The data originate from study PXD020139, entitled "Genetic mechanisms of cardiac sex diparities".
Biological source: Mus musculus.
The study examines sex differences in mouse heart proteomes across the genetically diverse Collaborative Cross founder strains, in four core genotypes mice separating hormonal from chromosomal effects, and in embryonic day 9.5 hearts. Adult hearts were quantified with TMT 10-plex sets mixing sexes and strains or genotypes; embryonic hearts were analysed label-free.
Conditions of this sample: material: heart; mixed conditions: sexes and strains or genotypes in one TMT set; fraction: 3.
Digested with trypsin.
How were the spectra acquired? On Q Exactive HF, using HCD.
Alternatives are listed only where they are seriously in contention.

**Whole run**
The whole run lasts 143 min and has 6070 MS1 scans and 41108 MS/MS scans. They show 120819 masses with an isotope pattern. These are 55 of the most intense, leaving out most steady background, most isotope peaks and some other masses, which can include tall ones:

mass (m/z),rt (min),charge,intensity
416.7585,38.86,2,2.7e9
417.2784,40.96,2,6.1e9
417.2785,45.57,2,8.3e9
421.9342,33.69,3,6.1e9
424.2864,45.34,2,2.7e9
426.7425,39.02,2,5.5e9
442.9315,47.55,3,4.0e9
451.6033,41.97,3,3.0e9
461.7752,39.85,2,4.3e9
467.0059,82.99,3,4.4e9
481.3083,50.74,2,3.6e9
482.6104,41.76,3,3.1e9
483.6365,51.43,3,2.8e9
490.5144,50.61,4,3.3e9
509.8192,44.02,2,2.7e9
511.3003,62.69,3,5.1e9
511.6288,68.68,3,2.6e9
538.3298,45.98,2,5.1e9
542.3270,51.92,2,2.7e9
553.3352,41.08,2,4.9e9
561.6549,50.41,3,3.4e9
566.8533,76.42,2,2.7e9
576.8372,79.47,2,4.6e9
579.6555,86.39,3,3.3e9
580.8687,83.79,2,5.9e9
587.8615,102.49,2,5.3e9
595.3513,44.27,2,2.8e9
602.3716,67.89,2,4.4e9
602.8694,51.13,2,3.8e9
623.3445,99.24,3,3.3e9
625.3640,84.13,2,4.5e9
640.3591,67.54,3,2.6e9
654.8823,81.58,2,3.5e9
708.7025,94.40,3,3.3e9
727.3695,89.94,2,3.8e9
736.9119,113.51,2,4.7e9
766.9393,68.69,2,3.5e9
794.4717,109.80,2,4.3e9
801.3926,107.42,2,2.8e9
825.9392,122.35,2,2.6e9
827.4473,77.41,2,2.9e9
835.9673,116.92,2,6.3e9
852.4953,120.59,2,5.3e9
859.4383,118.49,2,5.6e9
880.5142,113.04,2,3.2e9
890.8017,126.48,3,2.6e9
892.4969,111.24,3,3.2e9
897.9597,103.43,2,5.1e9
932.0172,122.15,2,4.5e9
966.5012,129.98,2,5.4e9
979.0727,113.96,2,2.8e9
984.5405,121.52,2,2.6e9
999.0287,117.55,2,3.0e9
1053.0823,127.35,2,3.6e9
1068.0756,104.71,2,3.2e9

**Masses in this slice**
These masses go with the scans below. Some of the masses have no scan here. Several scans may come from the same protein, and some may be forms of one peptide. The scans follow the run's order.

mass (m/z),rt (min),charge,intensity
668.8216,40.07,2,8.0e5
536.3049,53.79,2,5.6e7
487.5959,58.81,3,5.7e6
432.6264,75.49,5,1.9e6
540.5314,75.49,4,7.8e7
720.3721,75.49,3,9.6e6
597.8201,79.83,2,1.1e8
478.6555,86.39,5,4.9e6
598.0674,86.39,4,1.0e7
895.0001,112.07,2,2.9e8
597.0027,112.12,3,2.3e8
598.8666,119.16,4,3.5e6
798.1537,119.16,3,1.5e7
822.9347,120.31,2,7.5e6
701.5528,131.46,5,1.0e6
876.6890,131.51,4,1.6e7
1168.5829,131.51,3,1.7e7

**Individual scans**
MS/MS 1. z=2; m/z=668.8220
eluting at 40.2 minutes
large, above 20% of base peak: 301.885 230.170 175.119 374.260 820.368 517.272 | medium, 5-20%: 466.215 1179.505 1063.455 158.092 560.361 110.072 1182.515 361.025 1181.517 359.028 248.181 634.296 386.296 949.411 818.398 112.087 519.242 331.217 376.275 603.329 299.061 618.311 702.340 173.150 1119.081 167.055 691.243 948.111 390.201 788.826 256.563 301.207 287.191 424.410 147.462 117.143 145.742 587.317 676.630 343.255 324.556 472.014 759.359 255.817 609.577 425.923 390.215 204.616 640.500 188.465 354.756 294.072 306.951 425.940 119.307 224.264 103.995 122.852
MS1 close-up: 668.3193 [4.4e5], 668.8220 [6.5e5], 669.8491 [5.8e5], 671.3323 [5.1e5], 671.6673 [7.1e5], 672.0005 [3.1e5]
Top candidate: [TMT6plex]-C[Carbamidomethyl]EVSDENVR 0.99
Explained peaks:
Imm-R-NH3: 112.087
y1-NH3: 158.092
y1: 175.119
whole tag: 230.170
b1: 390.201
y4: 517.272
b2: 519.242
b3: 618.311
y7: 818.398
b5: 820.368
b6: 949.411
b7: 1063.455

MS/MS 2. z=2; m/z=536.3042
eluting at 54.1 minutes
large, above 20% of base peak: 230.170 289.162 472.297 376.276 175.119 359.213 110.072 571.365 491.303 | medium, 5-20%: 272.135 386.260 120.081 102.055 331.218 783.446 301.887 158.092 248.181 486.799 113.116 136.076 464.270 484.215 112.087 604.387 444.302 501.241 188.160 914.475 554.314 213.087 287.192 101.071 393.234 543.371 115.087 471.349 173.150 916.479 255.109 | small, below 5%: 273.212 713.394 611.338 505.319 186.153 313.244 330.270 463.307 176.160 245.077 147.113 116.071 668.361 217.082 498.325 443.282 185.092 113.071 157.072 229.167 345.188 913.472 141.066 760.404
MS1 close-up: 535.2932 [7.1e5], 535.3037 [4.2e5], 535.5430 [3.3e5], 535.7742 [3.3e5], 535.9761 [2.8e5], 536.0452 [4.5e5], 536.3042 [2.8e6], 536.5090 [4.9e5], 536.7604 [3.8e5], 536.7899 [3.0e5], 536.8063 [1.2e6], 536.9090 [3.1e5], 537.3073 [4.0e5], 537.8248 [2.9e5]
Top candidate: [TMT6plex]-ELVPDNR 0.95
Explained peaks:
Imm-E: 102.055
Imm-R-NH3: 112.087
y1-NH3: 158.092
y1: 175.119
whole tag: 230.170
y2-NH3: 272.135
y2: 289.162
a1: 331.218
b1: 359.213
a2: 444.302
b2: 472.297
y4-NH3: 484.215
y4: 501.241
a3: 543.371
b3: 571.365
y6: 713.394
b5: 783.446

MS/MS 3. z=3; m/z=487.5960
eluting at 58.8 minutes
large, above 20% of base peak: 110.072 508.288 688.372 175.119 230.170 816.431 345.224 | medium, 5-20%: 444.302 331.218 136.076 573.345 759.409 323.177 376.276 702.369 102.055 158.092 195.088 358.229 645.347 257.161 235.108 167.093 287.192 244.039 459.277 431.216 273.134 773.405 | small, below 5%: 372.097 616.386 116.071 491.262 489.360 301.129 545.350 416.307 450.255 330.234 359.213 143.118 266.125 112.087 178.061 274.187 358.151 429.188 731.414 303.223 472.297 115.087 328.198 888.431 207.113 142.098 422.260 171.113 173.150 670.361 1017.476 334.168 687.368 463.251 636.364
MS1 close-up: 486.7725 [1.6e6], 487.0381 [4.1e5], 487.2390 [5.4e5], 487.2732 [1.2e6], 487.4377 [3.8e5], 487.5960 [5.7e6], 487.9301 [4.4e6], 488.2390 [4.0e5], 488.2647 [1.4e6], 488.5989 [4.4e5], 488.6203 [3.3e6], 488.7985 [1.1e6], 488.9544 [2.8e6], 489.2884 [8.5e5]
Top candidate: [TMT6plex]-TLEDAGHYAVR 0.99
Explained peaks:
Imm-E: 102.055
Imm-H: 110.072
Imm-R-NH3: 112.087
Imm-Y: 136.076
internal-AV-CO: 143.118
y1-NH3: 158.092
internal-GH-CO: 167.093
internal-AV: 171.113
y1: 175.119
internal-GH: 195.088
internal-YA-CO: 207.113
whole tag: 230.170
internal-YA: 235.108
y2-NH3: 257.161
internal-AGH: 266.125
internal-HY-CO: 273.134
y2: 274.187
internal-HY: 301.129
a1: 303.223
y5++: 323.177
y3-NH3: 328.198
b1: 331.218
y3: 345.224
internal-GHY: 358.151
a2: 416.307
internal-AGHY: 429.188
b2: 444.302
y4-NH3: 491.262
y4: 508.288
a3: 545.350
b3: 573.345
y5: 645.347
b4-H2O: 670.361
b4: 688.372
y6: 702.369
a5: 731.414
b5: 759.409
y7: 773.405
b6: 816.431
y8: 888.431
y9: 1017.476

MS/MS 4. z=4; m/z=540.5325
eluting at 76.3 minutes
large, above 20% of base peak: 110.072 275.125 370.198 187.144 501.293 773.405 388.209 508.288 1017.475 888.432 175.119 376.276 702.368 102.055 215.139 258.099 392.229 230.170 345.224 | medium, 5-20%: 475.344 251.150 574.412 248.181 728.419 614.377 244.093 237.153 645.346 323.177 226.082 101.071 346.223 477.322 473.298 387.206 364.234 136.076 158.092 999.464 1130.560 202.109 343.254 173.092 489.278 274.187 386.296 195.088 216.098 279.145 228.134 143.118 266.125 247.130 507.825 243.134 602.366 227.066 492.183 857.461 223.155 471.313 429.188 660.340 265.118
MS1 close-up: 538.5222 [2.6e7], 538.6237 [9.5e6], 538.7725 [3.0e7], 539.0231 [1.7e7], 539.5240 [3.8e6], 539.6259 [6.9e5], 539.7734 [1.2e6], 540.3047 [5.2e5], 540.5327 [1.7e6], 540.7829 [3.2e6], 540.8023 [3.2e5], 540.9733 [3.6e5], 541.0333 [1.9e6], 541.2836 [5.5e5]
Relative to scan 3, the neutral mass is about 698.33 Da heavier. Recurring here: that scan's y3, y4, y5, y5++, y6, y7, y8 and y9.
Top candidate: HHLIINEATLEDAGHYAVR 0.99
Explained peaks:
Imm-E: 102.055
Imm-H: 110.072
Imm-Y: 136.076
y1-NH3: 158.092
internal-AT: 173.092
y1: 175.119
internal-TL-CO: 187.144
internal-GH: 195.088
internal-TL: 215.139
internal-NE-CO: 216.098
internal-NE-H2O: 226.082
internal-IN: 228.134
internal-LE: 243.134
internal-NE: 244.093
a2: 247.130
b4++: 251.150
internal-AGH: 266.125
y2: 274.187
b2: 275.125
y5++: 323.177
y3: 345.224
internal-HLI: 364.234
b3-H2O: 370.198
y7++: 387.206
b3: 388.209
internal-AGHY: 429.188
a4: 473.298
b4: 501.293
y4: 508.288
b5: 614.377
y5: 645.346
y6: 702.368
b6: 728.419
y7: 773.405
b7: 857.461
y8: 888.432
y9-H2O: 999.464
y9: 1017.475
y10: 1130.560

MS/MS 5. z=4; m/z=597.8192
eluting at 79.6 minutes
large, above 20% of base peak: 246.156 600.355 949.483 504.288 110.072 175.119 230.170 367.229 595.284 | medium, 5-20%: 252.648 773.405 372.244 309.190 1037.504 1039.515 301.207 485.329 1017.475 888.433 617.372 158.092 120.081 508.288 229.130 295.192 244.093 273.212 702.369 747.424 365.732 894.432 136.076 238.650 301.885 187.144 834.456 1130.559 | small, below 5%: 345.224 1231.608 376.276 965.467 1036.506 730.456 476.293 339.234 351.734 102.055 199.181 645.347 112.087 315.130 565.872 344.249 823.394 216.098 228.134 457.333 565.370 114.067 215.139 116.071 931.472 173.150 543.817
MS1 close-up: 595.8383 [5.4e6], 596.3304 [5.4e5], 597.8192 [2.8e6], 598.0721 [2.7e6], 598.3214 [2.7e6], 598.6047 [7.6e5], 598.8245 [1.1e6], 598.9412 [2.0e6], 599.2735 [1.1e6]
Compared with scan 4, the neutral mass is about 229.15 Da heavier. Recurring here: scan 4's y3, y4, y5, y6, y7, y8, y9 and y10. Moved by the same mass, divided by the ion's charge: that scan's b4 to 730.456, b4++ to 365.732.
Top candidate: [TMT6plex]-HHLIINEATLEDAGHYAVR 0.98
Explained peaks:
Imm-E: 102.055
Imm-H: 110.072
Imm-R-NH3: 112.087
Imm-Y: 136.076
y1-NH3: 158.092
y1: 175.119
whole tag: 230.170
internal-DAG: 244.093
b2++: 252.648
b3++: 309.190
internal-NEA: 315.130
a1: 339.234
y3: 345.224
b4++: 365.732
b1: 367.229
a2: 476.293
b2: 504.288
y4: 508.288
b7++: 543.817
b3: 617.372
y5: 645.347
y6: 702.369
b4: 730.456
y7: 773.405
y8: 888.433
y9: 1017.475
y10: 1130.559
y11: 1231.608
Looks chimeric with: [TMT6plex]-AALDFSDAR (2+), giving y2 246.156, b2 372.244, b3 485.329, y5 595.284, b4 600.355, b5 747.424, y7 823.394, b6 834.456, y8 894.432, b7 949.483

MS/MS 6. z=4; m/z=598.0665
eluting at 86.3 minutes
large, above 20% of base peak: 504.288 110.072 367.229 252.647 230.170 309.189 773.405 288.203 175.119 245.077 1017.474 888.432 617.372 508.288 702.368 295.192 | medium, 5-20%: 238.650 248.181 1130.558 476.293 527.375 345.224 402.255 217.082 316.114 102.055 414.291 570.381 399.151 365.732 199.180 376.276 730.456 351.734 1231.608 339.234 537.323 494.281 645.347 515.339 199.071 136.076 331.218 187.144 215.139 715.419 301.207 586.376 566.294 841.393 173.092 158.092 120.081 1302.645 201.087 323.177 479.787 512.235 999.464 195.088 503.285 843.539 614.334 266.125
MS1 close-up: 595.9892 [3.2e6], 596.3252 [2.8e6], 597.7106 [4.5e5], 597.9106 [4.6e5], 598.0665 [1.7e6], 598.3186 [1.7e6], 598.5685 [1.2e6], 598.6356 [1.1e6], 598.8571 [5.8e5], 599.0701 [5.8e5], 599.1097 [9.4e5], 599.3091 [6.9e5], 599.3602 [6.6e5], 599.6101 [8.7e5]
Compared with scan 5, the neutral mass is about 0.99 Da heavier. Shared peaks include that scan's y4, y5, y6, y7, y8, y9, y10 and y11.
Top candidate: [TMT6plex]-HHLIIN[Deamidated]EATLEDAGHYAVR 0.98
Explained peaks:
Imm-E: 102.055
Imm-H: 110.072
Imm-Y: 136.076
y1-NH3: 158.092
internal-AT: 173.092
y1: 175.119
internal-TL-CO: 187.144
internal-GH: 195.088
internal-EA: 201.087
internal-TL: 215.139
internal-N[Deamidated]E-CO: 217.082
whole tag: 230.170
internal-N[Deamidated]E: 245.077
b2++: 252.647
internal-AGH: 266.125
b3++: 309.189
internal-N[Deamidated]EA: 316.114
y5++: 323.177
a1: 339.234
y3: 345.224
b4++: 365.732
b1: 367.229
a2: 476.293
b6++: 479.787
b2: 504.288
y4: 508.288
b3: 617.372
y5: 645.347
y6: 702.368
b4: 730.456
y7: 773.405
b5: 843.539
y8: 888.432
y9-H2O: 999.464
y9: 1017.474
y10: 1130.558
y11: 1231.608
y12: 1302.645

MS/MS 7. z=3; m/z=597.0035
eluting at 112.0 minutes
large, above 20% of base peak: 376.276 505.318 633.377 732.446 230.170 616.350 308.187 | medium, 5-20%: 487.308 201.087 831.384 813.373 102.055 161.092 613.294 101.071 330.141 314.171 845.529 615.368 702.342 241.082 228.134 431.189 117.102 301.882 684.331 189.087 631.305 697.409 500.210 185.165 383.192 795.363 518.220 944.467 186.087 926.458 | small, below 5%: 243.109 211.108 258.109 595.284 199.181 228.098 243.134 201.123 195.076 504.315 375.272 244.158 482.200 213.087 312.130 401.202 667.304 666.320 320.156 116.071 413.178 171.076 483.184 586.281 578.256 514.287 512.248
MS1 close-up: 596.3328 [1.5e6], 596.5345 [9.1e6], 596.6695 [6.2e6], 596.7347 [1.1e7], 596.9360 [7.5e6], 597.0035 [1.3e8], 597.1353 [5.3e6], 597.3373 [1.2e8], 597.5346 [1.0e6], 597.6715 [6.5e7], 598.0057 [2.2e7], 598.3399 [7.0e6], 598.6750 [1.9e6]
Top candidate: TSGGQSLAELIVQEK[TMT6plex] 0.99
Explained peaks:
Imm-Q: 101.071
Imm-E: 102.055
a2: 161.092
b2-H2O: 171.076
internal-GQ: 186.087
b2: 189.087
internal-AE: 201.087
internal-SL: 201.123
b3-H2O: 228.098
internal-VQ: 228.134
whole tag: 230.170
internal-GGQ: 243.109
internal-EL: 243.134
y2-H2O++: 244.158
internal-QE: 258.109
y3-H2O++: 308.187
internal-LAE: 314.171
internal-SGGQ: 330.141
y1: 376.276
internal-SLAE: 401.202
b5-H2O: 413.178
b5: 431.189
y2-H2O: 487.308
b6-H2O: 500.210
y2: 505.318
b6: 518.220
b7-H2O: 613.294
y3-H2O: 615.368
y3-NH3: 616.350
b7: 631.305
y3: 633.377
b8-H2O: 684.331
b8: 702.342
y4: 732.446
b9-H2O: 813.373
b9: 831.384
y5: 845.529
b10-H2O: 926.458
b10: 944.467

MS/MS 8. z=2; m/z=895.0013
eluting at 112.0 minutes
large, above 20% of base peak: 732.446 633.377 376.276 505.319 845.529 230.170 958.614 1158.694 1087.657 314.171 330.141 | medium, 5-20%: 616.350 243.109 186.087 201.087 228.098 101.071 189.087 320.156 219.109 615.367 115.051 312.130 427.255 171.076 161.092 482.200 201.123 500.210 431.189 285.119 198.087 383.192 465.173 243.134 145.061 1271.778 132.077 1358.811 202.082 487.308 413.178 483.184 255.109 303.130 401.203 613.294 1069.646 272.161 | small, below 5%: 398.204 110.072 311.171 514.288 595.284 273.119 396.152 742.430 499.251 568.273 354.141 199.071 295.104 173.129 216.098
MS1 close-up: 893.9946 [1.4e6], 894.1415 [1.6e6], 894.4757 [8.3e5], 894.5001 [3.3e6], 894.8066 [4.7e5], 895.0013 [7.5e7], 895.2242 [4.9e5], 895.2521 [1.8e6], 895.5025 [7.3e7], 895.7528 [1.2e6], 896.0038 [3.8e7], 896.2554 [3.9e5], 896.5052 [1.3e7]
Same neutral mass as scan 7, at another charge and at about the same time. Recurring here: scan 7's b2, b5, y1, y2, y3, y4 and y5.
Top candidate: TSGGQSLAELIVQEK[TMT6plex] 0.99
Explained peaks:
Imm-Q: 101.071
internal-GG: 115.051
internal-SG: 145.061
a2: 161.092
b2-H2O: 171.076
internal-SL-CO: 173.129
internal-GQ: 186.087
b2: 189.087
internal-QS-H2O: 198.087
internal-AE: 201.087
internal-SL: 201.123
internal-SGG: 202.082
internal-QS: 216.098
b3-H2O: 228.098
whole tag: 230.170
internal-GGQ: 243.109
internal-EL: 243.134
internal-GQS-H2O: 255.109
internal-SLA: 272.161
internal-GQS: 273.119
b4-H2O: 285.119
b4: 303.130
internal-LAE: 314.171
internal-SGGQ: 330.141
y1: 376.276
internal-SLAE: 401.203
b5-H2O: 413.178
internal-LAEL: 427.255
b5: 431.189
y2-H2O: 487.308
b6-H2O: 500.210
y2: 505.319
b7-H2O: 613.294
y3-H2O: 615.367
y3-NH3: 616.350
y3: 633.377
y4: 732.446
y5: 845.529
y6: 958.614
y7-H2O: 1069.646
y7: 1087.657
y8: 1158.694
y9: 1271.778
y10: 1358.811

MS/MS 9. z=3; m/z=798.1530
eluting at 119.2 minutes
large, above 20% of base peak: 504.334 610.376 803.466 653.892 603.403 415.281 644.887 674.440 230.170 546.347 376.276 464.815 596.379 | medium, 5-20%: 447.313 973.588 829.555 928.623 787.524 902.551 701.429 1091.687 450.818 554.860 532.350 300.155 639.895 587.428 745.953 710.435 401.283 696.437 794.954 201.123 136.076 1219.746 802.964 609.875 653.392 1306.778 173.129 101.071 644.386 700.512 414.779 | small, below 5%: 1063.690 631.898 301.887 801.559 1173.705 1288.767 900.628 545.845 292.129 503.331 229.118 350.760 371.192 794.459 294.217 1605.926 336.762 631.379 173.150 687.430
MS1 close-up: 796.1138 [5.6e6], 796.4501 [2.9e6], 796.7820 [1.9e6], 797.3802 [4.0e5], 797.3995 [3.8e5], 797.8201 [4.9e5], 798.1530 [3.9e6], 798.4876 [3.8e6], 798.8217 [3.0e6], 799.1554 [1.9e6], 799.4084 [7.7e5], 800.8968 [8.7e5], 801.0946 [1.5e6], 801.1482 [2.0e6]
Top candidate: [TMT6plex]-K[TMT6plex]LEVYQSIADLAVGAK[TMT6plex] 0.99
Explained peaks:
Imm-Q: 101.071
Imm-Y: 136.076
internal-SI-CO: 173.129
internal-SI: 201.123
internal-EV: 229.118
whole tag: 230.170
internal-YQ: 292.129
b1++: 294.217
internal-IAD: 300.155
b2++: 350.760
internal-ADLA: 371.192
y1: 376.276
b3++: 415.281
y2: 447.313
b4++: 464.815
y3: 504.334
b5++: 546.347
b1: 587.428
y4: 603.403
b6++: 610.376
b7-H2O++: 644.887
b7++: 653.892
y5: 674.440
b2: 700.512
b8-H2O++: 701.429
b8++: 710.435
b9++: 745.953
y6: 787.524
b10-H2O++: 794.459
b10-NH3++: 794.954
a3: 801.559
b10++: 803.466
b3: 829.555
a4: 900.628
y7: 902.551
b4: 928.623
y8: 973.588
a5: 1063.690
b5: 1091.687
y10: 1173.705
b6: 1219.746
b7-H2O: 1288.767
b7: 1306.778
b10: 1605.926

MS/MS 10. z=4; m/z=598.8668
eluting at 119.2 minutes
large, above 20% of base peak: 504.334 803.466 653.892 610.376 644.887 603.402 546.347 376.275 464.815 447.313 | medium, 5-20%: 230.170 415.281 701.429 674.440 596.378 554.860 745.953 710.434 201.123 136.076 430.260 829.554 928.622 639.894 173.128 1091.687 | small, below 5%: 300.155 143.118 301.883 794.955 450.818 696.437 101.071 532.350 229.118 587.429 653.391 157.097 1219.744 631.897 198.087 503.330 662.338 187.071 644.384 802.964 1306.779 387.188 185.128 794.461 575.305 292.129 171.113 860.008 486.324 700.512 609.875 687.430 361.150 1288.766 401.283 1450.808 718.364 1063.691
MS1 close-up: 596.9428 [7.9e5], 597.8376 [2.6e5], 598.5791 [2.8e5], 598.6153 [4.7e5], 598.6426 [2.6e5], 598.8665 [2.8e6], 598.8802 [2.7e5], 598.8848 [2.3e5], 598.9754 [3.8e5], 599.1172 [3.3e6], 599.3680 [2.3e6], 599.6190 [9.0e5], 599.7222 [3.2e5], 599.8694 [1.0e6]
The same neutral mass as scan 9, at another charge and at about the same time. The peaks in common include that scan's b8++, b9++, b10++, y1, y2, y3, y4 and y5.
Top candidate: [TMT6plex]-K[TMT6plex]LEVYQSIADLAVGAK[TMT6plex] 0.99
Explained peaks:
Imm-Q: 101.071
Imm-Y: 136.076
internal-AV-CO: 143.118
internal-VG: 157.097
internal-AV: 171.113
internal-SI-CO: 173.128
internal-IA: 185.128
internal-AD: 187.071
internal-SI: 201.123
internal-EV: 229.118
whole tag: 230.170
internal-YQ: 292.129
internal-IAD: 300.155
y1: 376.275
internal-SIAD: 387.188
b3++: 415.281
y2: 447.313
b4++: 464.815
y3-H2O: 486.324
y3: 504.334
b5++: 546.347
b1: 587.429
y4: 603.402
b6++: 610.376
b7-H2O++: 644.887
b7++: 653.892
y5: 674.440
b2: 700.512
b8-H2O++: 701.429
b8++: 710.434
b9++: 745.953
b10-H2O++: 794.461
b10-NH3++: 794.955
b10++: 803.466
b3: 829.554
b11++: 860.008
b4: 928.622
a5: 1063.691
b5: 1091.687
b6: 1219.744
b7-H2O: 1288.766
b7: 1306.779

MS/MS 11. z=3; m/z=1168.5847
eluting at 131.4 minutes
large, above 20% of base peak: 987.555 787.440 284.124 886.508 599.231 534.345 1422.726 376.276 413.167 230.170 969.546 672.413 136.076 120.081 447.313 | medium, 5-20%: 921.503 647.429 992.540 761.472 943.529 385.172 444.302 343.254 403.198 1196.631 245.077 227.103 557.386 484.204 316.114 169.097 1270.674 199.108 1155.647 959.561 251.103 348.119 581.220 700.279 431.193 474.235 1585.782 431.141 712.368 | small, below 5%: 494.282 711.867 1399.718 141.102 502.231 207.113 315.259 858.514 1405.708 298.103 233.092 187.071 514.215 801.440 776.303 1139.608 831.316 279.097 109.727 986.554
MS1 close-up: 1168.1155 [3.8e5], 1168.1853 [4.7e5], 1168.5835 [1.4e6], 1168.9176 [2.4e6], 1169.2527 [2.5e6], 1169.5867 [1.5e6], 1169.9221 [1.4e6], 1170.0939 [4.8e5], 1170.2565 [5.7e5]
Top candidate: [TMT6plex]-LTIDDVTPADEADYSFVPEGFAC[Carbamidomethyl]NLSAK[TMT6plex] 0.99
Explained peaks:
Imm-F: 120.081
Imm-Y: 136.076
internal-PA-CO: 141.102
internal-PA: 169.097
internal-AD: 187.071
internal-TP: 199.108
internal-PE: 227.103
whole tag: 230.170
internal-YS-H2O: 233.092
internal-DE: 245.077
internal-YS: 251.103
internal-DY: 279.097
internal-PAD: 284.124
internal-ADE-H2O: 298.103
a1: 315.259
internal-ADE: 316.114
b1: 343.254
y1: 376.276
internal-TPAD: 385.172
internal-PADE: 413.167
internal-DEAD: 431.141
internal-PEGF: 431.193
b2: 444.302
y2: 447.313
internal-PADEA: 484.204
internal-PEGFA: 502.231
y3: 534.345
b3: 557.386
internal-PADEAD: 599.231
y4: 647.429
b4: 672.413
y11++: 711.867
y11++ 13C: 712.368
y5: 761.472
b5: 787.440
a6: 858.514
b6: 886.508
y6: 921.503
a7: 959.561
b7-H2O: 969.546
b7: 987.555
y7: 992.540
y8: 1139.608
b9: 1155.647
y9: 1196.631
b10: 1270.674
b11: 1399.718
y11-NH3: 1405.708
y11: 1422.726
b13: 1585.782

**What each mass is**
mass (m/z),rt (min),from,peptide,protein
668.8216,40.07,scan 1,[TMT6plex]-C[Carbamidomethyl]EVSDENVR,Mybpc3
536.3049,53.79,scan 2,[TMT6plex]-ELVPDNR,Mybpc3
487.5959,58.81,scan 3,[TMT6plex]-TLEDAGHYAVR,Mybpc3
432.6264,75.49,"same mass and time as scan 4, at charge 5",HHLIINEATLEDAGHYAVR,Mybpc3
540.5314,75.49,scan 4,HHLIINEATLEDAGHYAVR,Mybpc3
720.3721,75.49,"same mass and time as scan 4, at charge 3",HHLIINEATLEDAGHYAVR,Mybpc3
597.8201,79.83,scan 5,[TMT6plex]-HHLIINEATLEDAGHYAVR,Mybpc3
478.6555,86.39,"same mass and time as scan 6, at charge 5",[TMT6plex]-HHLIIN[Deamidated]EATLEDAGHYAVR,Mybpc3
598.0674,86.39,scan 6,[TMT6plex]-HHLIIN[Deamidated]EATLEDAGHYAVR,Mybpc3
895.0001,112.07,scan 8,TSGGQSLAELIVQEK[TMT6plex],Mybpc3
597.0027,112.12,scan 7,TSGGQSLAELIVQEK[TMT6plex],Mybpc3
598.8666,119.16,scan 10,[TMT6plex]-K[TMT6plex]LEVYQSIADLAVGAK[TMT6plex],Mybpc3
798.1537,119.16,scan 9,[TMT6plex]-K[TMT6plex]LEVYQSIADLAVGAK[TMT6plex],Mybpc3
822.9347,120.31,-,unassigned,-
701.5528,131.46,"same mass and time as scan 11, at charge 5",[TMT6plex]-LTIDDVTPADEADYSFVPEGFAC[Carbamidomethyl]NLSAK[TMT6plex],Mybpc3
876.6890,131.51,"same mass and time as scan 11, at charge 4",[TMT6plex]-LTIDDVTPADEADYSFVPEGFAC[Carbamidomethyl]NLSAK[TMT6plex],Mybpc3
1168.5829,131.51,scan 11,[TMT6plex]-LTIDDVTPADEADYSFVPEGFAC[Carbamidomethyl]NLSAK[TMT6plex],Mybpc3

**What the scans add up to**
- Scans 1, 2, 3, 4, 5, 6, 7, 8, 9, 10 and 11: 7 peptides of Myosin-binding protein C, cardiac-type (Mybpc3, O70468). These scans cover residues 506-555, 562-570, 579-585 and 597-624 of its 1270 residues.